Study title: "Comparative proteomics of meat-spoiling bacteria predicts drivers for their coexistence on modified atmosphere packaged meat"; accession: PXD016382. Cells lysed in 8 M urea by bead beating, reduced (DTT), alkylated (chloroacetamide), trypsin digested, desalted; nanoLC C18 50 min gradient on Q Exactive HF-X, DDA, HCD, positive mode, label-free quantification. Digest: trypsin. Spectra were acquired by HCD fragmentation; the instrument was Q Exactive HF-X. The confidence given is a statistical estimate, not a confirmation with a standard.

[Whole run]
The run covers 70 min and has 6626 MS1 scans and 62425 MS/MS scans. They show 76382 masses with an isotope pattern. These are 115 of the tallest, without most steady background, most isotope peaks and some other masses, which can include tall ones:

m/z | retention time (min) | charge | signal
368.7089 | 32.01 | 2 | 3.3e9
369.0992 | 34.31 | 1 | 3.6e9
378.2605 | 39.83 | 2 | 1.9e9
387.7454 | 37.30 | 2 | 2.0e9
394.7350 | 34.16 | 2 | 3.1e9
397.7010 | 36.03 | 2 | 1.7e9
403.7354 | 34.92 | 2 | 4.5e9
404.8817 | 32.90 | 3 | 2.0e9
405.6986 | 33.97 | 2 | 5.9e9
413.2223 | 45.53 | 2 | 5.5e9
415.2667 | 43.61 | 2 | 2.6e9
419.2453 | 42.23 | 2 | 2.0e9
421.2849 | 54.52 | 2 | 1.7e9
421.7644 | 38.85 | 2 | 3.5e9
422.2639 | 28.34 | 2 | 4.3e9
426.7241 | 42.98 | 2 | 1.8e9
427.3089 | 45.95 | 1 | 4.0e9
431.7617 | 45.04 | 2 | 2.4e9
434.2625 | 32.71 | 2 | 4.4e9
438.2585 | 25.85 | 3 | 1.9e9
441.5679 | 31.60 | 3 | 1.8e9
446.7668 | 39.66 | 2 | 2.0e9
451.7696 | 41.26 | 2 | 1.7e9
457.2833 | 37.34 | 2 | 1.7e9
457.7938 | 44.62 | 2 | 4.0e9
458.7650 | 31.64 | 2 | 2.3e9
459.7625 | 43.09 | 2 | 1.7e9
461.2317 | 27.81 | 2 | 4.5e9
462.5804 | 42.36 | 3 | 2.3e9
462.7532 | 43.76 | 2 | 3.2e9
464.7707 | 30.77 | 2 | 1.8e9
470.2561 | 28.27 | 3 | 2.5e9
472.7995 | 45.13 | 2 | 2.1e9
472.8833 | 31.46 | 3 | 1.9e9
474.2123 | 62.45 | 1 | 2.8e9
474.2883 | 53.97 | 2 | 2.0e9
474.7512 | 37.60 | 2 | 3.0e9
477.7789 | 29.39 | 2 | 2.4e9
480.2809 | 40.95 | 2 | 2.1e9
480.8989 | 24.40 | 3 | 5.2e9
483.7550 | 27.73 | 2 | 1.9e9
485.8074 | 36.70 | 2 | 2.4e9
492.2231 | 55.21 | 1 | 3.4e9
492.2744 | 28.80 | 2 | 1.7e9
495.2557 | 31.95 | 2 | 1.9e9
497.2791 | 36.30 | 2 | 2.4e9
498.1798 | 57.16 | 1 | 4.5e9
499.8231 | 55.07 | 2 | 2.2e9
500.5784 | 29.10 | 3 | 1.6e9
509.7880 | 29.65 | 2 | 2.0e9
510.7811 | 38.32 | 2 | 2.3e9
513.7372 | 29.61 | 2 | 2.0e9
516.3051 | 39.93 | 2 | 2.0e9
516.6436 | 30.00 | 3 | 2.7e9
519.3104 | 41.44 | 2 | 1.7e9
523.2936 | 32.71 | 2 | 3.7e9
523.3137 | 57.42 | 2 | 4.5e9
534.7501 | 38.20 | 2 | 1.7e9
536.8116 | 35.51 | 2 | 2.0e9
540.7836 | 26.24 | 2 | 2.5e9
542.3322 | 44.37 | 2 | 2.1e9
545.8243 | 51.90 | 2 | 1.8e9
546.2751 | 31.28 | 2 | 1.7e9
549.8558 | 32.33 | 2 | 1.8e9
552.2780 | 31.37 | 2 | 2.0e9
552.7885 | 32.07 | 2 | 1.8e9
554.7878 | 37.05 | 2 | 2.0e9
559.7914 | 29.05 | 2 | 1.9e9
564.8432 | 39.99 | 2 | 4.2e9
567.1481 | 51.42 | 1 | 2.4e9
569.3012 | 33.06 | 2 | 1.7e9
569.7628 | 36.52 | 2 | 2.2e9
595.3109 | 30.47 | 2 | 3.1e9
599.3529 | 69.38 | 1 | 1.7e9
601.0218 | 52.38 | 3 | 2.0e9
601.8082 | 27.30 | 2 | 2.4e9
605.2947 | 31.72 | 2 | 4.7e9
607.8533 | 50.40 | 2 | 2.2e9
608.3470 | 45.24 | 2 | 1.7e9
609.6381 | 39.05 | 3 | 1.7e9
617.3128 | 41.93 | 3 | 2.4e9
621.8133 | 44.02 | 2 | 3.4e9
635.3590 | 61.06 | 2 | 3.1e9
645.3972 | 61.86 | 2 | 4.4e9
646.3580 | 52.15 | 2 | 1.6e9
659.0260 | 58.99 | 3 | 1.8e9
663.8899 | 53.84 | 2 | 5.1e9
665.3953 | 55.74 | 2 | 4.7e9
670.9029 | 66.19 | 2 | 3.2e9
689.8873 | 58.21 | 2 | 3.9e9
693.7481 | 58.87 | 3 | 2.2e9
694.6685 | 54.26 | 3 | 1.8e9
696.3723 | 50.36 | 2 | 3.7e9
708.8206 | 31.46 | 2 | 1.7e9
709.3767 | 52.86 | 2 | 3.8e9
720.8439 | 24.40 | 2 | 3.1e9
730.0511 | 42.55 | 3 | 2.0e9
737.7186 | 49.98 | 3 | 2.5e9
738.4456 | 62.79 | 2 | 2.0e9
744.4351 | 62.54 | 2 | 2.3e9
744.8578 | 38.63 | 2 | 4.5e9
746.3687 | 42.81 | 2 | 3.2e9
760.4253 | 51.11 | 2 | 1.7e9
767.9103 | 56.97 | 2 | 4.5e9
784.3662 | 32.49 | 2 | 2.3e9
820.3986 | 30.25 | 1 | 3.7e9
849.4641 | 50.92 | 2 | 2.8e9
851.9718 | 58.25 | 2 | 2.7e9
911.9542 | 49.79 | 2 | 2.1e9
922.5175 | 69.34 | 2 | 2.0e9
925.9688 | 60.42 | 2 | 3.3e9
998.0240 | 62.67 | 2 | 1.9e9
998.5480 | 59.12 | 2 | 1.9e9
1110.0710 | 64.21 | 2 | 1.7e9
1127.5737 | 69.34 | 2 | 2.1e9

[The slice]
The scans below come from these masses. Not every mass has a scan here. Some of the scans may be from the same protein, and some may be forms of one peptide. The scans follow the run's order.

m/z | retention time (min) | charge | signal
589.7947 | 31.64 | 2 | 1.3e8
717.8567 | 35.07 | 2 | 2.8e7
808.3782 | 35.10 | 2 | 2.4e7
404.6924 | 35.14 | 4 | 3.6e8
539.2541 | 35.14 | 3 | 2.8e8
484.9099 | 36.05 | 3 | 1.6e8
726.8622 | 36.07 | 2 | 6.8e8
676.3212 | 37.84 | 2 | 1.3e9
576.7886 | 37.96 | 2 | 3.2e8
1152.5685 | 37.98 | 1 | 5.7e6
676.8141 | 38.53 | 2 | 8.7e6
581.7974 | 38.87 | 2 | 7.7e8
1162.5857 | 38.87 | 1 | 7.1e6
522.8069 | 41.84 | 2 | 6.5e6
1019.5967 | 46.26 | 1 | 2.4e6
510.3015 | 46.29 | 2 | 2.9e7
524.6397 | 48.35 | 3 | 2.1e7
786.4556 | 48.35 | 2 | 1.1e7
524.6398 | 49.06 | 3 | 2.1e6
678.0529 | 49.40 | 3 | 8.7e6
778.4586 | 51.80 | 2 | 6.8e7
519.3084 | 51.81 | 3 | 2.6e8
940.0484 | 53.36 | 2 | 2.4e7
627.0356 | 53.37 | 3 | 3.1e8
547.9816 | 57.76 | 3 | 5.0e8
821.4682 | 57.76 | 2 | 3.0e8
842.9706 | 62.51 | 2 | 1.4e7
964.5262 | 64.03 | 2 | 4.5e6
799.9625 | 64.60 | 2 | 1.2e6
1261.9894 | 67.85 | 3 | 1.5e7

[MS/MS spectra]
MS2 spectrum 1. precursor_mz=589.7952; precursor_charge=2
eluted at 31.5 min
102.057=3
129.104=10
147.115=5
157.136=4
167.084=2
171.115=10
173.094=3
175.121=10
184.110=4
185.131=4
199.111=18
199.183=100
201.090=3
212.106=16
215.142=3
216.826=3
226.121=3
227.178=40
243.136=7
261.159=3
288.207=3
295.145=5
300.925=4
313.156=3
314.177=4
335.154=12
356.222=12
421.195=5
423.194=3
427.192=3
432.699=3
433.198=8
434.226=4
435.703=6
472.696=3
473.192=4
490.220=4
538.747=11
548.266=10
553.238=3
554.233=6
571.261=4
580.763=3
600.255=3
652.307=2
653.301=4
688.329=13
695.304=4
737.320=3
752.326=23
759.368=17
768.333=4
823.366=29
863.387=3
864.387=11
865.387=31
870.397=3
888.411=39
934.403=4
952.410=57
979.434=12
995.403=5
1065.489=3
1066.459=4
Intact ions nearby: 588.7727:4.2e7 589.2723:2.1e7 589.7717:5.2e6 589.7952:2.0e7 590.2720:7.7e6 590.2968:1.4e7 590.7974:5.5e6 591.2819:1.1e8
Fragment ions:
m/z 175.12: y1 +R
m/z 335.15: y2 +C[Carbamidomethyl]
m/z 434.23: y3 +V
m/z 548.27: y4 +N
m/z 695.30: y5 +M[Oxidation]
m/z 752.33: y6 +G
m/z 823.37: y7 +A
m/z 952.41: y8 +E
m/z 1065.49: y9 +I
m/z 227.18: b2 +LI
m/z 356.22: b3 +E
m/z 688.33: y6-64
m/z 759.37: y7-64
m/z 888.41: y8-64
m/z 934.40: y8-18
m/z 199.18: a2
m/z 173.09: internal EA-28
m/z 201.09: internal EA
m/z 215.14: internal IE-28
m/z 243.14: internal IE
m/z 314.18: internal IEA
m/z 102.06: immonium E
Top hit: LIEAGM[Oxidation]NVC[Carbamidomethyl]R [0.99]

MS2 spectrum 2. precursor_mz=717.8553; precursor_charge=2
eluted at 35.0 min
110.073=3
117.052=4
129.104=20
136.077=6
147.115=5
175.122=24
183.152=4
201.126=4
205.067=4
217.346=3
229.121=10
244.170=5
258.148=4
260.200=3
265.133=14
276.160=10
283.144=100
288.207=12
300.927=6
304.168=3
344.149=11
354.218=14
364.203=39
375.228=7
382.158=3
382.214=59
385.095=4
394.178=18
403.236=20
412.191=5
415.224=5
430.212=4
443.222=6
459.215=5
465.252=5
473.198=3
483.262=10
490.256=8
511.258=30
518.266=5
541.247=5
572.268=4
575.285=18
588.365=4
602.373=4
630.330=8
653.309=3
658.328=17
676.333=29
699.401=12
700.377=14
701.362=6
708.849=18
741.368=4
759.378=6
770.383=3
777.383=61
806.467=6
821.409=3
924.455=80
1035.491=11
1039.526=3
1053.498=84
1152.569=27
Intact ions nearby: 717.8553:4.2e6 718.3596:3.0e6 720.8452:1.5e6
Fragment ions:
m/z 175.12: y1 +R
m/z 304.17: y2 +E
m/z 403.24: y3 +V
m/z 518.27: y4 +D
m/z 575.29: y5 +G
m/z 676.33: y6 +T
m/z 777.38: y7 +T
m/z 924.46: y8 +F
m/z 1053.50: y9 +E
m/z 1152.57: y10 +V
m/z 283.14: b3 +D[Dehydrated]GK
m/z 382.21: b4 +V
m/z 511.26: b5 +E
m/z 658.33: b6 +F
m/z 759.38: b7 +T
m/z 1035.49: y9-18
m/z 265.13: b3-18
m/z 364.20: b4-18
m/z 741.37: b7-18
m/z 354.22: a4
m/z 483.26: a5
m/z 630.33: a6
m/z 708.85: p-18^2+
m/z 201.13: internal VE-28
m/z 229.12: internal VE
m/z 344.15: internal DVE
Top hit: D[Dehydrated]GKVEFTTGDVER [0.85]

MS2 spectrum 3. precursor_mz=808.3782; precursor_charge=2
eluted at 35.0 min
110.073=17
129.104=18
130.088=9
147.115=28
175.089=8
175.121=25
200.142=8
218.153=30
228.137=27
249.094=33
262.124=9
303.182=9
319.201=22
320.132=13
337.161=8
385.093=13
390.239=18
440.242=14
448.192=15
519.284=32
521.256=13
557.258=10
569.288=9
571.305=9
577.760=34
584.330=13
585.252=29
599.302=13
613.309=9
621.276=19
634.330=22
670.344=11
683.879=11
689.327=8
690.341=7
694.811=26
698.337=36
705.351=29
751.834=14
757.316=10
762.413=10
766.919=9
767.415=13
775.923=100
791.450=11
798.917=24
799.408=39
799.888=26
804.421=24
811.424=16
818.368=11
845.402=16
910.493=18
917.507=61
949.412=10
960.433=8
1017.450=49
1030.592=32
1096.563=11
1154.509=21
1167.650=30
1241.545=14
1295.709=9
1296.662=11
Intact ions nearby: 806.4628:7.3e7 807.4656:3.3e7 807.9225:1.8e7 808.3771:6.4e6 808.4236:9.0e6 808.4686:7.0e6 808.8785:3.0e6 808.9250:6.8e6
Fragment ions:
m/z 175.12: y1 +R
m/z 303.18: y3 +GA
m/z 440.24: y4 +H
m/z 569.29: y5 +E
m/z 698.34: y6 +E
m/z 845.40: y7 +F
m/z 960.43: y8 +D
m/z 1017.45: y9 +G
m/z 1154.51: y10 +H
m/z 577.76: y10^2+
m/z 1241.55: y11 +S
m/z 621.28: y11^2+
m/z 694.81: y12^2+ +F
m/z 751.83: y13^2+ +N
m/z 228.14: b2 +LN
m/z 599.30: b5 +FSH
m/z 200.14: a2
m/z 571.31: a5
m/z 110.07: immonium H
Top hit: LNFSHGDFEEHGAR [0.99]
Apparently also in the isolation window: M[Oxidation]TAQHILVADEATAK (2+), giving y1 147.12, y2 218.15, b2 249.09, y3 319.20, b3 320.13, y4 390.24, b4 448.19, y5 519.28, b5 585.25, y7 705.35, y8 804.42, b7 811.42, b8 910.49, y9 917.51, y10 1030.59, b10 1096.56, y11 1167.65, y12 1295.71

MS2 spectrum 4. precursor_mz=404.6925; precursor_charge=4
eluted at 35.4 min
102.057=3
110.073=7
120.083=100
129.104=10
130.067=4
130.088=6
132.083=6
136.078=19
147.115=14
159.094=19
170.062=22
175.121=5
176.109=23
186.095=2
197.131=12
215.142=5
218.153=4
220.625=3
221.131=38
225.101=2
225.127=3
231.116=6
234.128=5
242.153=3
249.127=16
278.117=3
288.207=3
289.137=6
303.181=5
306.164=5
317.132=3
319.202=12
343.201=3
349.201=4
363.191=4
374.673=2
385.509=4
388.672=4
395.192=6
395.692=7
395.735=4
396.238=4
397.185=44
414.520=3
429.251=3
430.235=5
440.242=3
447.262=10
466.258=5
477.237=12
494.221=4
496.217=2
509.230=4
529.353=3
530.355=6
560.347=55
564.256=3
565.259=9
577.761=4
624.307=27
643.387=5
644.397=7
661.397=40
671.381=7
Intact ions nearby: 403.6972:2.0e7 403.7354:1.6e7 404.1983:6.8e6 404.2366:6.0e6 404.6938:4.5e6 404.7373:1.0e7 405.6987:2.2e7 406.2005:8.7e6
Same neutral mass as scan 3, in a different charge state and at about the same time. Recurring here: scan 3's y1, y3, y4 and y10^2+.
Fragment ions:
m/z 175.12: y1 +R
m/z 303.18: y3 +GA
m/z 440.24: y4 +H
m/z 220.63: y4^2+
m/z 509.23: y9^2+
m/z 577.76: y10^2+ +H
m/z 385.51: y10^3+
m/z 414.52: y11^3+ +S
m/z 102.06: immonium E
m/z 110.07: immonium H
m/z 120.08: immonium F
Top hit: LNFSHGDFEEHGAR [0.90]

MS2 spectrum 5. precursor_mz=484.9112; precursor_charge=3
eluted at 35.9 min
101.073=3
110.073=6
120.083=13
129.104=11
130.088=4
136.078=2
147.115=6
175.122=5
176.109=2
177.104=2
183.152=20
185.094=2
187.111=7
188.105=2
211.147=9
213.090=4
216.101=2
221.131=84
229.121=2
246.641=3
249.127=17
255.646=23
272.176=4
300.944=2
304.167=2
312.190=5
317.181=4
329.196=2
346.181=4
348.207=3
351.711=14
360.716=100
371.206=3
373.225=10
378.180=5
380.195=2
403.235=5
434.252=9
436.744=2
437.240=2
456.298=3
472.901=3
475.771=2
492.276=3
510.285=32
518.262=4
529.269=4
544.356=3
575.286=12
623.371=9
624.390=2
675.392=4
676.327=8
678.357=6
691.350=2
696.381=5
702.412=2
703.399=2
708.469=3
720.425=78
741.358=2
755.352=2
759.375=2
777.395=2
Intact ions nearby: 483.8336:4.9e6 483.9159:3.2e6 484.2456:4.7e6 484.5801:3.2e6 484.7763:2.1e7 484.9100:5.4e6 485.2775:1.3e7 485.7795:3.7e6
Relative to scan 2, this peptide measures about 18.02 Da heavier. Shared peaks include scan 2's y1, y2, y3, y4 and y5. Moved by the same mass: scan 2's b5 to 529.27, b7 to 777.40.
Fragment ions:
m/z 175.12: y1 +R
m/z 304.17: y2 +E
m/z 403.24: y3 +V
m/z 518.26: y4 +D
m/z 575.29: y5 +G
m/z 529.27: b5
m/z 676.33: b6 +F
m/z 777.40: b7 +T
m/z 759.38: b7-18
m/z 380.20: b7-18^2+
m/z 120.08: immonium F
Top hit: DGKVEFTTGDVER [0.90]
Apparently also in the isolation window: TFPIHTPR (2+), giving b2 249.13, y2 272.18, b3 346.18, y3 373.23, y4 510.29, y5 623.37, y6 720.43

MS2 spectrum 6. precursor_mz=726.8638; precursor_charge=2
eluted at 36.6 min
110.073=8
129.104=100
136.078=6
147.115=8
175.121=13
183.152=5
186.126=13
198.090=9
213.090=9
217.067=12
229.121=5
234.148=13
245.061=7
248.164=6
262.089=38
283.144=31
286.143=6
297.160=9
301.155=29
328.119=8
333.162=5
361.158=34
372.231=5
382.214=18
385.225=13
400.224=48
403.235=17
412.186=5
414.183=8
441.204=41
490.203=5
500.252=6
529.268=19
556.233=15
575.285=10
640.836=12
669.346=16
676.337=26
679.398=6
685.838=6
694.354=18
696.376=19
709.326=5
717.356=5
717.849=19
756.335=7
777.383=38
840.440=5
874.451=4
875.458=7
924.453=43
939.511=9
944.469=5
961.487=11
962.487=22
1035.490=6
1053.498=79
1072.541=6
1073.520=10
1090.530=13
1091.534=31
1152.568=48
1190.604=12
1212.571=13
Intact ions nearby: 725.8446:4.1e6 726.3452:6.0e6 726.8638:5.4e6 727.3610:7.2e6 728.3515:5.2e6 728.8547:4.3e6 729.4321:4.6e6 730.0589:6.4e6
The same neutral mass as scan 5, at another charge. Recurring here: that scan's b5, b6, b7, y1, y3 and y5.
Fragment ions:
m/z 175.12: y1 +R
m/z 403.24: y3 +VE
m/z 575.29: y5 +GD
m/z 924.45: y8 +FTT
m/z 1053.50: y9 +E
m/z 1152.57: y10 +V
m/z 640.84: y11^2+ +K
m/z 669.35: y12^2+ +G
m/z 301.16: b3 +DGK
m/z 400.22: b4 +V
m/z 529.27: b5 +E
m/z 676.34: b6 +F
m/z 777.38: b7 +T
m/z 385.23: y3-18
m/z 500.25: y4-18
m/z 1035.49: y9-18
m/z 283.14: b3-18
m/z 382.21: b4-18
m/z 372.23: a4
m/z 717.85: p-18^2+
m/z 186.13: internal GK
m/z 229.12: internal VE
Top hit: DGKVEFTTGDVER [0.99]
Apparently also in the isolation window: M[Oxidation]NVESFNLDHTK (2+), giving y1 147.12, y2 248.16, b2 262.09, b3 361.16, b4 490.20, y7 874.45, y8 961.49, y9 1090.53

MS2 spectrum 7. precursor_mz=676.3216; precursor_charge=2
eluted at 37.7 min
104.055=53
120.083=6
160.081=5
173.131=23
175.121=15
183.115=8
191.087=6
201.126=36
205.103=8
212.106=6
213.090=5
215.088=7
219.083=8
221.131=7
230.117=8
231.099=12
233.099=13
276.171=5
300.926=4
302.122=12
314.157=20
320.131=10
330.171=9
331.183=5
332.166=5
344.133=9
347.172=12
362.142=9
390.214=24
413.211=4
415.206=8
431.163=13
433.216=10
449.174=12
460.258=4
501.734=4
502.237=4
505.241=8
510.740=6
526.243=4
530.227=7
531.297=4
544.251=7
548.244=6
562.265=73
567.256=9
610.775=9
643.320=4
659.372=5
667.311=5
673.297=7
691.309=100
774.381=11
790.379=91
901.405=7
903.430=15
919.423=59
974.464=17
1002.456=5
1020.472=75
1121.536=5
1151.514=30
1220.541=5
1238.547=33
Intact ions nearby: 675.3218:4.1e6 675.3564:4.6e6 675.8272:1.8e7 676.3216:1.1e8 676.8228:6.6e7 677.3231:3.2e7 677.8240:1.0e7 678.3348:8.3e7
Fragment ions:
m/z 175.12: y1 +R
m/z 276.17: y2 +T
m/z 390.21: y3 +N
m/z 505.24: y4 +D
m/z 691.31: y6 +EG
m/z 919.42: y8 +EV
m/z 1020.47: y9 +T
m/z 510.74: y9^2+
m/z 1151.51: y10 +M
m/z 1238.55: y11 +S
m/z 201.13: b2 +IS
m/z 332.17: b3 +M
m/z 433.22: b4 +T
m/z 562.27: b5 +E
m/z 790.38: b7 +VE
m/z 673.30: y6-18
m/z 901.41: y8-18
m/z 1002.46: y9-18
m/z 501.73: y9-18^2+
m/z 567.26: y10-18^2+
m/z 1220.54: y11-18
m/z 610.78: y11-18^2+
m/z 183.12: b2-18
m/z 314.16: b3-18
m/z 415.21: b4-18
m/z 544.25: b5-18
m/z 643.32: b6-18
m/z 173.13: a2
m/z 667.31: p-18^2+
m/z 191.09: internal SM-28
m/z 205.10: internal MT-28
m/z 213.09: internal TE-18
m/z 215.09: internal MT-18
m/z 219.08: internal SM
m/z 231.10: internal TE
m/z 233.10: internal MT
m/z 302.12: internal SMT-18
m/z 320.13: internal SMT
m/z 330.17: internal TEV
m/z 344.13: internal MTE-18
m/z 362.14: internal MTE
m/z 449.17: internal SMTE
m/z 104.06: immonium M
m/z 502.24: y9-18^2+ isotope
Top hit: ISMTEVEGDNTR [0.99]
Apparently also in the isolation window: GATFAEDQAIGDR (2+), giving b3 230.12, y3 347.17, y4 460.26, y5 531.30, y7 774.38, y8 903.43, y9 974.46, y10 1121.54

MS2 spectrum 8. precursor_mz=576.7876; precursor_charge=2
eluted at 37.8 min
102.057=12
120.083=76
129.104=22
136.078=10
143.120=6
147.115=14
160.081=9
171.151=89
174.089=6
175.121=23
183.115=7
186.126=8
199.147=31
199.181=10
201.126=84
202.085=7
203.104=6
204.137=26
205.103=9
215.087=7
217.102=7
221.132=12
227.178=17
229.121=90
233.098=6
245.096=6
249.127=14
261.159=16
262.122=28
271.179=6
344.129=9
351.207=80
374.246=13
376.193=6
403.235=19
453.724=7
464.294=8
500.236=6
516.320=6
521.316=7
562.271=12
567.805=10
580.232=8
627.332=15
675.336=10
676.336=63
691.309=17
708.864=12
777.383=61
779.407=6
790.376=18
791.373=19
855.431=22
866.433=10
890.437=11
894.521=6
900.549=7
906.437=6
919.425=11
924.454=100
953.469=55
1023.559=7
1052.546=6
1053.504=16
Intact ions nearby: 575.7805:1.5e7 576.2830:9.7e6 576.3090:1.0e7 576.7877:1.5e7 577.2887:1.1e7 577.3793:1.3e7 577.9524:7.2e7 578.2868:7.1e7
Relative to scan 5, the neutral mass is about 300.15 Da lighter. Recurring here: that scan's y1 and y3. Moved by the same mass: scan 5's b5 to 229.12 (b2 here).
Fragment ions:
m/z 175.12: y1 +R
m/z 403.24: y3 +VE
m/z 676.34: y6 +TGD
m/z 777.38: y7 +T
m/z 924.45: y8 +F
m/z 1053.50: y9 +E
m/z 229.12: b2 +VE
m/z 376.19: b3 +F
m/z 906.44: y8-18
m/z 453.72: y8-18^2+
m/z 201.13: a2
m/z 203.10: internal TT
m/z 221.13: internal FT-28
m/z 249.13: internal FT
m/z 102.06: immonium E
m/z 120.08: immonium F
Top hit: VEFTTGDVER [0.99]
Apparently also in the isolation window: VVSSEEFINK (2+), giving y1 147.12, b2 199.15, y2 261.16, y3 374.25, y4 521.32, y6 779.41, y7 866.43, y8 953.47, y9 1052.55

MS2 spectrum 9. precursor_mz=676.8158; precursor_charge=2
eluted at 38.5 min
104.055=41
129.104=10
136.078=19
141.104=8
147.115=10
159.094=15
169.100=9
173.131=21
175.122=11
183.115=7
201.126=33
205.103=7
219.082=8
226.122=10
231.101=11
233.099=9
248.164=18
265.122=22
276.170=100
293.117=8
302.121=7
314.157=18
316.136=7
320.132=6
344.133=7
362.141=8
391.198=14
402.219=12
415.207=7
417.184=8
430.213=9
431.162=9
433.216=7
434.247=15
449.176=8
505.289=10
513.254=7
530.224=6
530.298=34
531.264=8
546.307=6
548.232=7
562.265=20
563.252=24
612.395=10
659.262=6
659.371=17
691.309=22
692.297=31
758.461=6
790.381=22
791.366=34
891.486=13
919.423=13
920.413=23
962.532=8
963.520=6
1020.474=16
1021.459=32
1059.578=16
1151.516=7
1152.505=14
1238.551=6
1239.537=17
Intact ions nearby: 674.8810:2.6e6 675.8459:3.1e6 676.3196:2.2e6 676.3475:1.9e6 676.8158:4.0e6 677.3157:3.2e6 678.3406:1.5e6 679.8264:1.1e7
Relative to scan 7, the neutral mass is about 0.99 Da heavier. The peaks in common include scan 7's b2, b4, b5, b7, y1 and y2. Moved by the same mass: that scan's y3 to 391.20, y6 to 692.30, y8 to 920.41, y9 to 1021.46, y10 to 1152.51.
Fragment ions:
m/z 175.12: y1 +R
m/z 276.17: y2 +T
m/z 391.20: y3 +N[Deamidated]
m/z 563.25: y5 +GD
m/z 692.30: y6 +E
m/z 791.37: y7 +V
m/z 920.41: y8 +E
m/z 1021.46: y9 +T
m/z 1152.51: y10 +M
m/z 1239.54: y11 +S
m/z 201.13: b2 +IS
m/z 433.22: b4 +MT
m/z 562.27: b5 +E
m/z 790.38: b7 +VE
m/z 183.12: b2-18
m/z 314.16: b3-18
m/z 415.21: b4-18
m/z 173.13: a2
m/z 205.10: internal MT-28
m/z 219.08: internal SM
m/z 231.10: internal TE
m/z 233.10: internal MT
m/z 302.12: internal SMT-18
m/z 320.13: internal SMT
m/z 449.18: internal SMTE
m/z 104.06: immonium M
Top hit: ISMTEVEGDN[Deamidated]TR [0.99]

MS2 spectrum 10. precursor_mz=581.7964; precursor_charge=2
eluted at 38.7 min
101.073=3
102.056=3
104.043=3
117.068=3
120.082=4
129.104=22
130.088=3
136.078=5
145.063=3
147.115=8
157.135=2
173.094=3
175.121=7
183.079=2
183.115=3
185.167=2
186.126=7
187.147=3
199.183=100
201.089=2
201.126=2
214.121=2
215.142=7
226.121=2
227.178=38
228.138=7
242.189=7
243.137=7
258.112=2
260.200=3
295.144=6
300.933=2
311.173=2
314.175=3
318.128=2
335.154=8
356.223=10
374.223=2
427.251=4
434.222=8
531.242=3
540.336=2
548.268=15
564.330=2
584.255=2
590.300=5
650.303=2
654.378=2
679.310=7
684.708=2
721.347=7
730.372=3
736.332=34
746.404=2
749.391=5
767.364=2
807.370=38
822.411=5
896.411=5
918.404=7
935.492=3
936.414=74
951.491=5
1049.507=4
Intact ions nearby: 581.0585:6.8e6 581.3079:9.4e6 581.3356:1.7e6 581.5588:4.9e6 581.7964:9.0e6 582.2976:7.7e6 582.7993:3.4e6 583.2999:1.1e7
Compared with scan 1, the neutral mass is about 16.00 Da lighter. The peaks in common include scan 1's b2, b3, y1, y2, y3 and y4. Shifted by that mass: that scan's y5 to 679.31, y6 to 736.33, y7 to 807.37, y8 to 936.41, y9 to 1049.51.
Fragment ions:
m/z 175.12: y1 +R
m/z 335.15: y2 +C[Carbamidomethyl]
m/z 434.22: y3 +V
m/z 548.27: y4 +N
m/z 679.31: y5 +M
m/z 736.33: y6 +G
m/z 807.37: y7 +A
m/z 936.41: y8 +E
m/z 1049.51: y9 +I
m/z 227.18: b2 +LI
m/z 356.22: b3 +E
m/z 318.13: y2-17
m/z 531.24: y4-17
m/z 918.40: y8-18
m/z 199.18: a2
m/z 173.09: internal EA-28
m/z 183.08: internal EA-18
m/z 186.13: internal NV-28
m/z 201.09: internal EA
m/z 214.12: internal NV
m/z 215.14: internal IE-28
m/z 243.14: internal IE
m/z 258.11: internal EAG
m/z 314.18: internal IEA
m/z 102.06: immonium E
Top hit: LIEAGMNVC[Carbamidomethyl]R [0.99]

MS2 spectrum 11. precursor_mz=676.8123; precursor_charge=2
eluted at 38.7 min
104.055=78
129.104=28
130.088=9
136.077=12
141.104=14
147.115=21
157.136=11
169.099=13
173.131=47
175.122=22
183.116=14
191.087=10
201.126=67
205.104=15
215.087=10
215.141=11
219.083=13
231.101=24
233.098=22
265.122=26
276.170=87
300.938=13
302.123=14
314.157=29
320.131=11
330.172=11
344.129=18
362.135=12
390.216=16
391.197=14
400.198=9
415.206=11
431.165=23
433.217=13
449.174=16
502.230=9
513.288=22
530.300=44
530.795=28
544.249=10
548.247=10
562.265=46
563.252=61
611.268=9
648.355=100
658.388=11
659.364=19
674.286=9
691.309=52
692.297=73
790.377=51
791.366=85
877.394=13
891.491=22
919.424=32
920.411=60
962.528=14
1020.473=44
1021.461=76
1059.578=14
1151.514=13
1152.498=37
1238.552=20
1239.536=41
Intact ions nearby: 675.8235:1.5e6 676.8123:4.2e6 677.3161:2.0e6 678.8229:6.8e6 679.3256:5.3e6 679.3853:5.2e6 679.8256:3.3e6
The same precursor as scan 9 and at about the same time. The peaks in common include scan 9's y3, y5, y6, y7, y8, y9, y10 and y11.
Fragment ions:
m/z 175.12: y1 +R
m/z 276.17: y2 +T
m/z 391.20: y3 +N[Deamidated]
m/z 563.25: y5 +GD
m/z 692.30: y6 +E
m/z 791.37: y7 +V
m/z 920.41: y8 +E
m/z 1021.46: y9 +T
m/z 1152.50: y10 +M
m/z 1239.54: y11 +S
m/z 201.13: b2 +IS
m/z 433.22: b4 +MT
m/z 562.27: b5 +E
m/z 790.38: b7 +VE
m/z 674.29: y6-18
m/z 502.23: y9-18^2+
m/z 611.27: y11-18^2+
m/z 183.12: b2-18
m/z 314.16: b3-18
m/z 415.21: b4-18
m/z 544.25: b5-18
m/z 173.13: a2
m/z 191.09: internal SM-28
m/z 205.10: internal MT-28
m/z 215.09: internal MT-18
m/z 219.08: internal SM
m/z 231.10: internal TE
m/z 233.10: internal MT
m/z 302.12: internal SMT-18
m/z 320.13: internal SMT
m/z 330.17: internal TEV
m/z 449.17: internal SMTE
m/z 104.06: immonium M
Top hit: ISMTEVEGDN[Deamidated]TR [0.98]

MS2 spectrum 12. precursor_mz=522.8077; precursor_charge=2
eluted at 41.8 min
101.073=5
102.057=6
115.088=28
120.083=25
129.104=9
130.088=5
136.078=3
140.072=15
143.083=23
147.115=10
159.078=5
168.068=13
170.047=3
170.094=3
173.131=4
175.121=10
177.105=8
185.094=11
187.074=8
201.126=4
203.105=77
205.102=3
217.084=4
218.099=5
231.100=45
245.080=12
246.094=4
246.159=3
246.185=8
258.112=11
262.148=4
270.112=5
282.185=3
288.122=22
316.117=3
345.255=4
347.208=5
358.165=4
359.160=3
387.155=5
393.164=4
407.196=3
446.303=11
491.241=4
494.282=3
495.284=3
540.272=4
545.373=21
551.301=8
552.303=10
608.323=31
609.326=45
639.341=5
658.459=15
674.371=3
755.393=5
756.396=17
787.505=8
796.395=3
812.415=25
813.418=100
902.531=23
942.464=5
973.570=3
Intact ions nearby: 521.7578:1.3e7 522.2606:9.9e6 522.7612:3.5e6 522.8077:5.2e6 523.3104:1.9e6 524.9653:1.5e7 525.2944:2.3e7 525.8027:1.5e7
Fragment ions:
m/z 147.12: y1 +K
m/z 246.19: y2 +V
m/z 345.26: y3 +V
m/z 446.30: y4 +T
m/z 545.37: y5 +V
m/z 658.46: y6 +I
m/z 787.51: y7 +E
m/z 902.53: y8 +N[Deamidated]
m/z 973.57: y9 +A
m/z 143.08: b2 +AA
m/z 258.11: b3 +N[Deamidated]
m/z 387.16: b4 +E
m/z 129.10: y1-18
m/z 130.09: y1-17
m/z 115.09: a2
m/z 359.16: a4
m/z 316.12: internal AN[Deamidated]E
m/z 358.17: internal N[Deamidated]EI
m/z 102.06: immonium E
Top hit: AAN[Deamidated]EIVTVVK [0.99]

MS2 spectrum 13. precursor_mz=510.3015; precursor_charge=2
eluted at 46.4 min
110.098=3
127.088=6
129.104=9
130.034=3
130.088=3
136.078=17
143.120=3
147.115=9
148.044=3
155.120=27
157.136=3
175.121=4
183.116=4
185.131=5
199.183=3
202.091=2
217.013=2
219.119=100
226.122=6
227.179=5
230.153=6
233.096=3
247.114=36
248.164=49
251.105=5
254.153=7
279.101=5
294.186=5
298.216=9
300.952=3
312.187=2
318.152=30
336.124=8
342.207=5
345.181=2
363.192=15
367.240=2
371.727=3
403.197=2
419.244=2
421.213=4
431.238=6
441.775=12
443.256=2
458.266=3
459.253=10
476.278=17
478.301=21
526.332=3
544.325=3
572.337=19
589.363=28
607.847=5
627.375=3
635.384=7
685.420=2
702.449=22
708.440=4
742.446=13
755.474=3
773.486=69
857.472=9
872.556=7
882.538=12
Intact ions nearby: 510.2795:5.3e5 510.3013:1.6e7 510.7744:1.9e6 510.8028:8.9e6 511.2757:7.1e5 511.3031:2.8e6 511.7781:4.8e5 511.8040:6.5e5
Fragment ions:
m/z 147.12: y1 +K
m/z 248.16: y2 +T
m/z 363.19: y3 +D
m/z 476.28: y4 +L
m/z 589.36: y5 +L
m/z 702.45: y6 +I
m/z 773.49: y7 +A
m/z 872.56: y8 +V
m/z 247.11: b2 +M[Oxidation]V
m/z 318.15: b3 +A
m/z 431.24: b4 +I
m/z 544.33: b5 +L
m/z 129.10: y1-18
m/z 130.09: y1-17
m/z 230.15: y2-18
m/z 345.18: y3-18
m/z 458.27: y4-18
m/z 459.25: y4-17
m/z 572.34: y5-17
m/z 685.42: y6-17
m/z 755.47: y7-18
m/z 183.12: b2-64
m/z 254.15: b3-64
m/z 367.24: b4-64
m/z 708.44: b7-64
m/z 219.12: a2
m/z 478.30: p-64^2+
m/z 157.14: internal AI-28
m/z 185.13: internal AI
m/z 199.18: internal IL-28
m/z 227.18: internal IL
m/z 298.22: internal AIL
m/z 342.21: internal LLD
m/z 443.26: internal LLDT
Top hit: M[Oxidation]VAILLDTK [0.99]

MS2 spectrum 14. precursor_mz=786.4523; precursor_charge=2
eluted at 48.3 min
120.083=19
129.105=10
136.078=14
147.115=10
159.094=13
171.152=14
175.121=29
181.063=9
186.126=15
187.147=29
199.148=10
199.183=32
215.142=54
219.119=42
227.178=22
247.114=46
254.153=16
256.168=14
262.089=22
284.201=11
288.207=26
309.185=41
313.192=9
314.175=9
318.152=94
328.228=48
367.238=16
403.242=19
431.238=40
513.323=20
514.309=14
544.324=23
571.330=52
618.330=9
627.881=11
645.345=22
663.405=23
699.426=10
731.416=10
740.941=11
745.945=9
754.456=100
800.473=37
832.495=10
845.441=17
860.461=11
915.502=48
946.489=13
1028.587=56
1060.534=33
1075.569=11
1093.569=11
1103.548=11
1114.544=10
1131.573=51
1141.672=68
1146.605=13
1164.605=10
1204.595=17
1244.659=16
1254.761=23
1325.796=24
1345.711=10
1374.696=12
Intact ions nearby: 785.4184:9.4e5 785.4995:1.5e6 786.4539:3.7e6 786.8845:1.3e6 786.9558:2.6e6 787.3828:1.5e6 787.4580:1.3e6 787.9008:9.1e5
Against scan 13, this peptide measures about 552.30 Da heavier. Shared peaks include that scan's b2, b3, b4 and b5. Moved by the same mass: scan 13's y1 to 699.43 (y6 here), y2 to 800.47 (y7 here), y3 to 915.50 (y8 here), y4 to 1028.59 (y9 here), y5 to 1141.67 (y10 here).
Fragment ions:
m/z 175.12: y1 +R
m/z 288.21: y2 +I
m/z 514.31: y4 +PE
m/z 571.33: y5 +G
m/z 699.43: y6 +K
m/z 800.47: y7 +T
m/z 915.50: y8 +D
m/z 1028.59: y9 +L
m/z 1141.67: y10 +L
m/z 1254.76: y11 +I
m/z 627.88: y11^2+
m/z 1325.80: y12 +A
m/z 663.41: y12^2+
m/z 247.11: b2 +M[Oxidation]V
m/z 318.15: b3 +A
m/z 431.24: b4 +I
m/z 544.32: b5 +L
m/z 254.15: b3-64
m/z 367.24: b4-64
m/z 219.12: a2
m/z 403.24: a4
m/z 754.46: p-64^2+
m/z 186.13: internal KG
m/z 199.18: internal IL-28
m/z 227.18: internal IL
m/z 284.20: internal VAI
Top hit: M[Oxidation]VAILLDTKGPEIR [0.99]
Apparently also in the isolation window: VVGLTNEELSDLQR (2+), giving b2 199.15, b3 256.17, y5 618.33, y6 731.42, y7 860.46, y9 1103.55, y10 1204.60, y12 1374.70

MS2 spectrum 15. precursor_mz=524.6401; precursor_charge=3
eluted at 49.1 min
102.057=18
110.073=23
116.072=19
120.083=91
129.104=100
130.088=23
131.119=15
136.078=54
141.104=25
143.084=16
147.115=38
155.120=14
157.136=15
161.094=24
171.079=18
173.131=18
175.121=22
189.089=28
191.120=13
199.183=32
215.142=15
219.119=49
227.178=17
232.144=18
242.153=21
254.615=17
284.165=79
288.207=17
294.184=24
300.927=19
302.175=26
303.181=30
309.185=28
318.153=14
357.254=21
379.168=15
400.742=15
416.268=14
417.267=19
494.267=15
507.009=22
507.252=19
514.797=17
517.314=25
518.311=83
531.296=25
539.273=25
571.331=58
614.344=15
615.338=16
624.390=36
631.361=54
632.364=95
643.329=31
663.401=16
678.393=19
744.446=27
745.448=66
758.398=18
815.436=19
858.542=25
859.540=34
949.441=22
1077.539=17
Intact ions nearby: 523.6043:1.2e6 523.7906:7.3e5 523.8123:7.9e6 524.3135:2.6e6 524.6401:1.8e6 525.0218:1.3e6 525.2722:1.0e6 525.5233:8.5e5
The same neutral mass as scan 14, at another charge. Shared peaks include that scan's b3, y1, y2, y5 and y12^2+.
Fragment ions:
m/z 175.12: y1 +R
m/z 288.21: y2 +I
m/z 571.33: y5 +GPE
m/z 400.74: y7^2+ +TK
m/z 514.80: y9^2+ +LD
m/z 663.40: y12^2+ +AIL
m/z 318.15: b3 +M[Oxidation]VA
m/z 219.12: a2
m/z 102.06: immonium E
Top hit: M[Oxidation]VAILLDTKGPEIR [0.90]
Apparently also in the isolation window: STLLNTLAGR (2+), giving b2 189.09, y2 232.14, b3 302.18, y3 303.18, y4 416.27, y5 517.31, y6 631.36, y7 744.45

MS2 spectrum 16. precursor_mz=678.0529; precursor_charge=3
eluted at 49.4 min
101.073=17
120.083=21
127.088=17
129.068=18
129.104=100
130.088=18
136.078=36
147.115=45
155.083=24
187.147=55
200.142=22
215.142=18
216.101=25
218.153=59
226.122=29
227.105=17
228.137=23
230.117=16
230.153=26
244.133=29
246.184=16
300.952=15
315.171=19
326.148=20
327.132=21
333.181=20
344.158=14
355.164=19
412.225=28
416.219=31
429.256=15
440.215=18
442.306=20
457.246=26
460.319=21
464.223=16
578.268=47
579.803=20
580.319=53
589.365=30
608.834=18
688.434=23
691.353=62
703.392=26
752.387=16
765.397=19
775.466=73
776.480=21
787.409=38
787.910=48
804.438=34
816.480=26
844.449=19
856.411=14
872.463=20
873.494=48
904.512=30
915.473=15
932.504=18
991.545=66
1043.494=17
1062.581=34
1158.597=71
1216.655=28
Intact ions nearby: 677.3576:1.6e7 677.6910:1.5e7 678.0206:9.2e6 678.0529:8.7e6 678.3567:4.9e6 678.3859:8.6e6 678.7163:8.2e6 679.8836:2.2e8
Fragment ions:
m/z 147.12: y1 +K
m/z 246.18: y2 +V
m/z 460.32: y4 +TL
m/z 589.37: y5 +E
m/z 688.43: y6 +V
m/z 775.47: y7 +S
m/z 904.51: y8 +E
m/z 991.55: y9 +S
m/z 1062.58: y10 +A
m/z 580.32: y11^2+ +P
m/z 1216.66: y12 +G
m/z 608.83: y12^2+
m/z 230.15: b2 +TK
m/z 442.31: b4 +IV
m/z 703.39: b6 +C[Carbamidomethyl]T
m/z 816.48: b7 +I
m/z 873.49: b8 +G
m/z 129.10: y1-18
m/z 130.09: y1-17
m/z 787.41: y15-17^2+
m/z 226.12: internal GPA
m/z 787.91: y15-17^2+ isotope
Top hit: TKIVC[Carbamidomethyl]TIGPASESVETLVK [0.90]
Apparently also in the isolation window: AGTNLADKTPEQLLNMDAK (3+), giving b2 129.07, y2 218.15, b3 230.12, y3 333.18, b5 457.25, y4 464.22, y5 578.27, y6 691.35, y7 804.44, b9 872.46, y8 932.50, y10 1158.60

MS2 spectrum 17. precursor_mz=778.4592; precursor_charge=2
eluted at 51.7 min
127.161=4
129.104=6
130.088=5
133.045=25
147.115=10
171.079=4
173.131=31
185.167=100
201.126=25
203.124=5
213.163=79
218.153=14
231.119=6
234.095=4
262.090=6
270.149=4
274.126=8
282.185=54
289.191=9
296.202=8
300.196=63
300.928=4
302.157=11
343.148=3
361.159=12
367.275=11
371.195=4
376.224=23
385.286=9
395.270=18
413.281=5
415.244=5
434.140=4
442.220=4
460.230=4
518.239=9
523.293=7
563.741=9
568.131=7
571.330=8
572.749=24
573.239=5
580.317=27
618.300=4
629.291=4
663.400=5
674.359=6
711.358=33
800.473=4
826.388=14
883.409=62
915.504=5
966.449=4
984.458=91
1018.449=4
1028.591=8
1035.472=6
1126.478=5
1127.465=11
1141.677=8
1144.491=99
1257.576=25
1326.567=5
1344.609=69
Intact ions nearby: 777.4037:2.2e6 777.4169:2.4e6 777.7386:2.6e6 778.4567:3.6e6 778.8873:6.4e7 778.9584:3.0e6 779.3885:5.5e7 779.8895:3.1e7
Compared with scan 14, this peptide measures about 15.99 Da lighter. The peaks in common include that scan's y5, y7, y8, y9, y10 and y12^2+. Shifted by that mass: that scan's b4 to 415.24.
Fragment ions:
m/z 571.33: y5
m/z 800.47: y7 +TK
m/z 915.50: y8 +D
m/z 1028.59: y9 +L
m/z 1141.68: y10 +L
m/z 663.40: y12^2+ +AI
m/z 231.12: b2 +MV
m/z 302.16: b3 +A
m/z 415.24: b4 +I
m/z 203.12: a2
Top hit: MVAILLDTKGPEIR [0.90]
Apparently also in the isolation window: VLSLC[Carbamidomethyl]TGDMGFSAAK (2+), giving y1 147.12, b2 213.16, y2 218.15, y3 289.19, b3 300.20, y4 376.22, b4 413.28, y5 523.29, y6 580.32, y7 711.36, y8 826.39, y9 883.41, y10 984.46, y11 1144.49, y12 1257.58, y13 1344.61

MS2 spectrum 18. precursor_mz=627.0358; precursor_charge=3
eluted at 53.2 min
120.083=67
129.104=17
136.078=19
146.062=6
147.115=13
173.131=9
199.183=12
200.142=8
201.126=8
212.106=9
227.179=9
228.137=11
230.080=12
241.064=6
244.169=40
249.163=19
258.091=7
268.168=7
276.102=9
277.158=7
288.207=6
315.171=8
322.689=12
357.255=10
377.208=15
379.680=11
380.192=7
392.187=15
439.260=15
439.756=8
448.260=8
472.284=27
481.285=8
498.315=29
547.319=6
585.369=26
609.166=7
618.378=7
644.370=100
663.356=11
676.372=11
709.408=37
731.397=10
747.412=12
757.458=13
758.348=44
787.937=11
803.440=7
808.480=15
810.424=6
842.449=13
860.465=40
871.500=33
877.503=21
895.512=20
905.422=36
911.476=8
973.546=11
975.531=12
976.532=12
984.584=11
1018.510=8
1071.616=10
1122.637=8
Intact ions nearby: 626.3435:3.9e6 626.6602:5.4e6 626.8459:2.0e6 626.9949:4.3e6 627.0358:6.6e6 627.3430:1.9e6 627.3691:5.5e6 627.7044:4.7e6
Fragment ions:
m/z 147.12: y1 +K
m/z 377.21: y3 +TE
m/z 547.32: y5 +GI
m/z 644.37: y6 +P
m/z 322.69: y6^2+
m/z 757.46: y7 +L
m/z 871.50: y8 +N
m/z 984.58: y9 +I
m/z 1071.62: y10 +S
m/z 498.32: b5
m/z 709.41: b7 +PN
m/z 808.48: b8 +V
m/z 895.51: b9 +S
m/z 448.26: b9^2+
m/z 1122.64: b11 +IN
m/z 129.10: y1-18
m/z 472.28: y4-18
m/z 268.17: b3-17
m/z 481.29: b5-17
m/z 877.50: b9-18
m/z 315.17: internal SIN
Top hit: KGVNVPNVSINLPGITEK [0.99]
Apparently also in the isolation window: IYDIAGFPEVK (2+), giving b2 277.16, b3 392.19, y6 676.37, y7 747.41, y9 975.53

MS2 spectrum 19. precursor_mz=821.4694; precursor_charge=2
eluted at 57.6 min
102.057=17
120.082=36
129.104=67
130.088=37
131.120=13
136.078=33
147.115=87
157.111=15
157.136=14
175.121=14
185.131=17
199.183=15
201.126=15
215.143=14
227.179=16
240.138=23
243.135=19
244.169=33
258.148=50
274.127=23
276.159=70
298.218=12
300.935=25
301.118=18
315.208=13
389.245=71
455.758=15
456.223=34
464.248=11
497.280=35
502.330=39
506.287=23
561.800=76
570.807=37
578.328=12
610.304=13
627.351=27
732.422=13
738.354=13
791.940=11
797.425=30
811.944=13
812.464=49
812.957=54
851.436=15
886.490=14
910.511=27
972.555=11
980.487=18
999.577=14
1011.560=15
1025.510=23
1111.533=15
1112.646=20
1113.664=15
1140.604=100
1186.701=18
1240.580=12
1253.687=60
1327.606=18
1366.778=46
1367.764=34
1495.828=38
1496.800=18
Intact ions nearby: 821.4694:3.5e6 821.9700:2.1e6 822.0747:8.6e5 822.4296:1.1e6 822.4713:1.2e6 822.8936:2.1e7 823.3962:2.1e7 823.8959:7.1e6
Fragment ions:
m/z 147.12: y1 +K
m/z 276.16: y2 +E
m/z 389.25: y3 +L
m/z 502.33: y4 +I
m/z 732.42: y6 +TE
m/z 1186.70: y10
m/z 456.22: b4
m/z 797.43: b7 +VLE
m/z 910.51: b8 +I
m/z 455.76: b8^2+
m/z 1011.56: b9 +T
m/z 506.29: b9^2+
m/z 1140.60: b10 +E
m/z 570.81: b10^2+
m/z 1253.69: b11 +I
m/z 627.35: b11^2+
m/z 1366.78: b12 +L
m/z 1495.83: b13 +E
m/z 129.10: y1-18
m/z 130.09: y1-17
m/z 258.15: y2-18
m/z 497.28: b9-18^2+
m/z 561.80: b10-18^2+
m/z 812.46: p-18^2+
m/z 812.96: p-17^2+
m/z 199.18: internal IL-28
m/z 215.14: internal IT
m/z 227.18: internal IL
m/z 243.14: internal LE
m/z 102.06: immonium E
Top hit: RPSDVLEITEILEK [0.99]

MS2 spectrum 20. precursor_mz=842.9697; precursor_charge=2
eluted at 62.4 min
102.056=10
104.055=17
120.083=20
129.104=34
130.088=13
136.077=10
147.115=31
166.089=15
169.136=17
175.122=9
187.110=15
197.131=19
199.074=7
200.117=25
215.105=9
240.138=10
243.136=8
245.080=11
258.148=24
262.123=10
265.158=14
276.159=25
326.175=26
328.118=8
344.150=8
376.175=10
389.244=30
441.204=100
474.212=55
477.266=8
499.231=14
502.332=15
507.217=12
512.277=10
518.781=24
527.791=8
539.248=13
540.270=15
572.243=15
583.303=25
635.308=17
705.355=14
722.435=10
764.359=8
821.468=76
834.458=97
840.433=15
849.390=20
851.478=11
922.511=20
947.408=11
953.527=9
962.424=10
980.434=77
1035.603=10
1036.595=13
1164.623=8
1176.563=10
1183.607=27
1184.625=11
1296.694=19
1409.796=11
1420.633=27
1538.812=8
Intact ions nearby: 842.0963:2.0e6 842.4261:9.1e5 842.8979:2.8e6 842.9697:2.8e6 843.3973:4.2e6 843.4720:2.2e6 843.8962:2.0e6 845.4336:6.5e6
Against scan 19, this peptide measures about 43.00 Da heavier. The peaks in common include scan 19's y1, y2, y3 and y4. Shifted by that mass, divided by the ion's charge: that scan's b4 to 499.23, b7 to 840.43, b8 to 953.53, b8^2+ to 477.27, b9^2+ to 527.79.
Fragment ions:
m/z 147.12: y1 +K
m/z 276.16: y2 +E
m/z 389.24: y3 +L
m/z 502.33: y4 +I
m/z 200.12: b1 +[Carbamyl]-R
m/z 499.23: b4 +PSD
m/z 840.43: b7 +VLE
m/z 953.53: b8 +I
m/z 477.27: b8^2+
m/z 527.79: b9^2+ +T
m/z 1183.61: b10 +E
m/z 1296.69: b11 +I
m/z 1409.80: b12 +L
m/z 1538.81: b13 +E
m/z 129.10: y1-18
m/z 130.09: y1-17
m/z 258.15: y2-18
m/z 518.78: b9-18^2+
m/z 583.30: b10-18^2+
m/z 834.46: p-17^2+
m/z 512.28: internal PSDVL
m/z 102.06: immonium E
Top hit: [Carbamyl]-RPSDVLEITEILEK [0.65]

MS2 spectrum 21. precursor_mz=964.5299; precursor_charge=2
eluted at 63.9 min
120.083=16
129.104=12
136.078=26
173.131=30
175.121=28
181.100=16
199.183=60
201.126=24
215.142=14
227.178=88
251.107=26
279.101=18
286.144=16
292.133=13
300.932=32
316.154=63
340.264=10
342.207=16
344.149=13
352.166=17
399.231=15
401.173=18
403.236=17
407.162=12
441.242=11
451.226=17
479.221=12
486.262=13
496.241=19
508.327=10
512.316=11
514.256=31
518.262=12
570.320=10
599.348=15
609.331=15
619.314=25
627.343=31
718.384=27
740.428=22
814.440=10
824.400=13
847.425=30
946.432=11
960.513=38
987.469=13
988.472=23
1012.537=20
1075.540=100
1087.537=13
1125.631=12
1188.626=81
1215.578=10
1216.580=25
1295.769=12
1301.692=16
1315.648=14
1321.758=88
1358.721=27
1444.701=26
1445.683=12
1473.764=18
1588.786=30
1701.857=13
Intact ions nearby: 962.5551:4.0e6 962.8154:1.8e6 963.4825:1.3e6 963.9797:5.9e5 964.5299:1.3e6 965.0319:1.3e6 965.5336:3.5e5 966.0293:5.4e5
Fragment ions:
m/z 175.12: y1 +R
m/z 403.24: y3 +ID
m/z 518.26: y4 +D
m/z 619.31: y5 +T
m/z 718.38: y6 +V
m/z 847.43: y7 +E
m/z 960.51: y8 +L
m/z 1075.54: y9 +D
m/z 1188.63: y10 +I
m/z 1358.72: y12 +GL
m/z 1473.76: y13 +D
m/z 1588.79: y14 +D
m/z 1701.86: y15 +L
m/z 227.18: b2 +IL
m/z 340.26: b3 +L
m/z 570.32: b5 +DD
m/z 627.34: b6 +G
m/z 740.43: b7 +L
m/z 609.33: b6-18
m/z 199.18: a2
m/z 599.35: a6
m/z 173.13: internal VT-28
m/z 201.13: internal VT
m/z 286.14: internal DGL
m/z 316.15: internal VTD
m/z 342.21: internal LLD
m/z 344.15: internal LDD
m/z 399.23: internal DGLI
m/z 401.17: internal LDDG
Top hit: ILLDDGLIDLEVTDIDR [0.99]

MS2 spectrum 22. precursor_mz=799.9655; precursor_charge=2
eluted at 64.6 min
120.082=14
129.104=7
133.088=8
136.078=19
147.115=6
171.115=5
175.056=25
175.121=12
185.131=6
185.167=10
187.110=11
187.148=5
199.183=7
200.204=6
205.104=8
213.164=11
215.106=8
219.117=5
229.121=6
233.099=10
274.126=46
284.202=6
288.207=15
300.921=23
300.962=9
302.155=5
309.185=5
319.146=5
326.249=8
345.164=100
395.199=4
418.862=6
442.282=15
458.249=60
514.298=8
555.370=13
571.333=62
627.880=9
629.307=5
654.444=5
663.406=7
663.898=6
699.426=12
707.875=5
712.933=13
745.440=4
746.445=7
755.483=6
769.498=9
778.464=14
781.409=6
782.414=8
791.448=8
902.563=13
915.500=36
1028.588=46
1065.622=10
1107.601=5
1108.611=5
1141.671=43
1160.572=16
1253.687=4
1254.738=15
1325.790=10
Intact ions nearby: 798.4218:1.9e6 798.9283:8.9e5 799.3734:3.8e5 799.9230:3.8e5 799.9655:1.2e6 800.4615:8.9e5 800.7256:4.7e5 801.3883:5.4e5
Relative to scan 17, this peptide measures about 43.01 Da heavier. Recurring here: scan 17's y8, y10 and y12^2+. Shifted by that mass: scan 17's b2 to 274.13, b3 to 345.16, b4 to 458.25.
Fragment ions:
m/z 175.12: y1 +R
m/z 288.21: y2 +I
m/z 514.30: y4 +PE
m/z 699.43: y6 +KG
m/z 915.50: y8 +DT
m/z 1141.67: y10 +LL
m/z 1254.74: y11 +I
m/z 627.88: y11^2+
m/z 1325.79: y12 +A
m/z 663.41: y12^2+
m/z 712.93: y13^2+ +V
m/z 175.06: b1 +[Carbamyl]-M
m/z 274.13: b2 +V
m/z 345.16: b3 +A
m/z 458.25: b4 +I
m/z 571.33: b5 +L
m/z 1028.59: b9
m/z 791.45: p-17^2+
m/z 171.12: internal VA
m/z 185.13: internal AI
m/z 229.12: internal LD
m/z 284.20: internal VAI
Top hit: [Carbamyl]-MVAILLDTKGPEIR [0.90]

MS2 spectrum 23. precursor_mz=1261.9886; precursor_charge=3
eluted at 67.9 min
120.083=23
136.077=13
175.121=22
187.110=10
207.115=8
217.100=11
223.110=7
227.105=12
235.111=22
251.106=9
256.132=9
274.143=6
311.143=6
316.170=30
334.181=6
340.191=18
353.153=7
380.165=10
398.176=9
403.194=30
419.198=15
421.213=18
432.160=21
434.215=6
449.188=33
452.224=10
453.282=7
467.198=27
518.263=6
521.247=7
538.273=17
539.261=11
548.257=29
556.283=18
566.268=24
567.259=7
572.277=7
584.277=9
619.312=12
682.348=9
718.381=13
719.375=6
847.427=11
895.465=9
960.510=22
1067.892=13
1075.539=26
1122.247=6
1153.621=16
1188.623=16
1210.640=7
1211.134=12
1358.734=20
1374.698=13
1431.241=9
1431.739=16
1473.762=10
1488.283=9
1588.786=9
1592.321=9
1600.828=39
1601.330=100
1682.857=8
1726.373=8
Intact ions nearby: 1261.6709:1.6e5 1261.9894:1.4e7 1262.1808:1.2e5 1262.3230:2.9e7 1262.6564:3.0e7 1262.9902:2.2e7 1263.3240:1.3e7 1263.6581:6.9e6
Against scan 21, the neutral mass is about 1855.90 Da heavier. Shared peaks include that scan's y6, y7, y8, y9, y10, y12, y13 and y14.
Fragment ions:
m/z 175.12: y1 +R
m/z 518.26: y4 +DID
m/z 619.31: y5 +T
m/z 718.38: y6 +V
m/z 847.43: y7 +E
m/z 960.51: y8 +L
m/z 1075.54: y9 +D
m/z 538.27: y9^2+
m/z 1188.62: y10 +I
m/z 1358.73: y12 +GL
m/z 1473.76: y13 +D
m/z 1588.79: y14 +D
m/z 1153.62: y21^2+
m/z 1210.64: y22^2+ +N
m/z 1374.70: y25^2+ +NDV
m/z 1431.24: y26^2+ +I
m/z 1600.83: y29^2+ +PEL
m/z 235.11: b2 +FS
m/z 334.18: b3 +V
m/z 421.21: b4 +S
m/z 584.28: b5 +Y
m/z 1592.32: y29-17^2+
m/z 217.10: b2-18
m/z 316.17: b3-18
m/z 566.27: b5-18
m/z 1682.86: b31-17^2+
m/z 207.12: a2
m/z 556.28: a5
m/z 187.11: internal SV
m/z 223.11: internal SY-28
m/z 227.11: internal PE
m/z 251.11: internal SY
m/z 256.13: internal SVS-18
m/z 274.14: internal SVS
m/z 340.19: internal PEL
m/z 682.35: internal PELIND
m/z 120.08: immonium F
m/z 136.08: immonium Y
m/z 1211.13: y22^2+ isotope
m/z 1431.74: y26^2+ isotope
m/z 1601.33: y29^2+ isotope
Top hit: FSVSYPELINDVNPGSHILLDDGLIDLEVTDIDR [0.99]

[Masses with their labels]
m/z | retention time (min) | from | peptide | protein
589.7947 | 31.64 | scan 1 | LIEAGM[Oxidation]NVC[Carbamidomethyl]R | pyk
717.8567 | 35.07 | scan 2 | D[Dehydrated]GKVEFTTGDVER | pyk
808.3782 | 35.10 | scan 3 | LNFSHGDFEEHGAR | pyk
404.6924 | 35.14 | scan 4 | LNFSHGDFEEHGAR | pyk
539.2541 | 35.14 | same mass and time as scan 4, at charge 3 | LNFSHGDFEEHGAR | pyk
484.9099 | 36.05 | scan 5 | DGKVEFTTGDVER | pyk
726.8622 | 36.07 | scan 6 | DGKVEFTTGDVER | pyk
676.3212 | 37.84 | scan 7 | ISMTEVEGDNTR | pyk
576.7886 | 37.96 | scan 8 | VEFTTGDVER | pyk
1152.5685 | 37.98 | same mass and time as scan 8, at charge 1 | VEFTTGDVER | pyk
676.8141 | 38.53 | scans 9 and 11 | ISMTEVEGDN[Deamidated]TR | pyk
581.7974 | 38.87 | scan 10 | LIEAGMNVC[Carbamidomethyl]R | pyk
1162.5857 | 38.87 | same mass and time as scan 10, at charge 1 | LIEAGMNVC[Carbamidomethyl]R | pyk
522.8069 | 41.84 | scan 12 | AAN[Deamidated]EIVTVVK | pyk
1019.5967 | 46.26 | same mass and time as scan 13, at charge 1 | M[Oxidation]VAILLDTK | pyk
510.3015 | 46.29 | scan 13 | M[Oxidation]VAILLDTK | pyk
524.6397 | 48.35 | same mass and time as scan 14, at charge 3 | M[Oxidation]VAILLDTKGPEIR | pyk
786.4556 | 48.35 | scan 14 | M[Oxidation]VAILLDTKGPEIR | pyk
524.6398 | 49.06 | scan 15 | M[Oxidation]VAILLDTKGPEIR | pyk
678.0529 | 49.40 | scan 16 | TKIVC[Carbamidomethyl]TIGPASESVETLVK | pyk
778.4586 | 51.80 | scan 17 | MVAILLDTKGPEIR | pyk
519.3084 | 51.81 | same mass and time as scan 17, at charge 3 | MVAILLDTKGPEIR | pyk
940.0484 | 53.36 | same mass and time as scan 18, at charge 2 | KGVNVPNVSINLPGITEK | pyk
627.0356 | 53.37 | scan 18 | KGVNVPNVSINLPGITEK | pyk
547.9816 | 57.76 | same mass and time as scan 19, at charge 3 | RPSDVLEITEILEK | pyk
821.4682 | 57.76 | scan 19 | RPSDVLEITEILEK | pyk
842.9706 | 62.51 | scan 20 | [Carbamyl]-RPSDVLEITEILEK (uncertain) | pyk, if the peptide is right
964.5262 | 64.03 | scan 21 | ILLDDGLIDLEVTDIDR | pyk
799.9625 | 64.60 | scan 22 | [Carbamyl]-MVAILLDTKGPEIR | pyk
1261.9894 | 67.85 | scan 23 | FSVSYPELINDVNPGSHILLDDGLIDLEVTDIDR | pyk

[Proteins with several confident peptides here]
- Scans 1, 2, 3, 4, 5, 6, 7, 8, 9, 10, 11, 12, 13, 14, 15, 16, 17, 18, 19, 21, 22 and 23: 13 peptides of Pyruvate kinase (pyk, A0AAW9JYQ7). These scans cover residues 4-46, 60-73, 79-147, 156-173 and 196-209 of its 585 residues. Scan 20 may belong here too.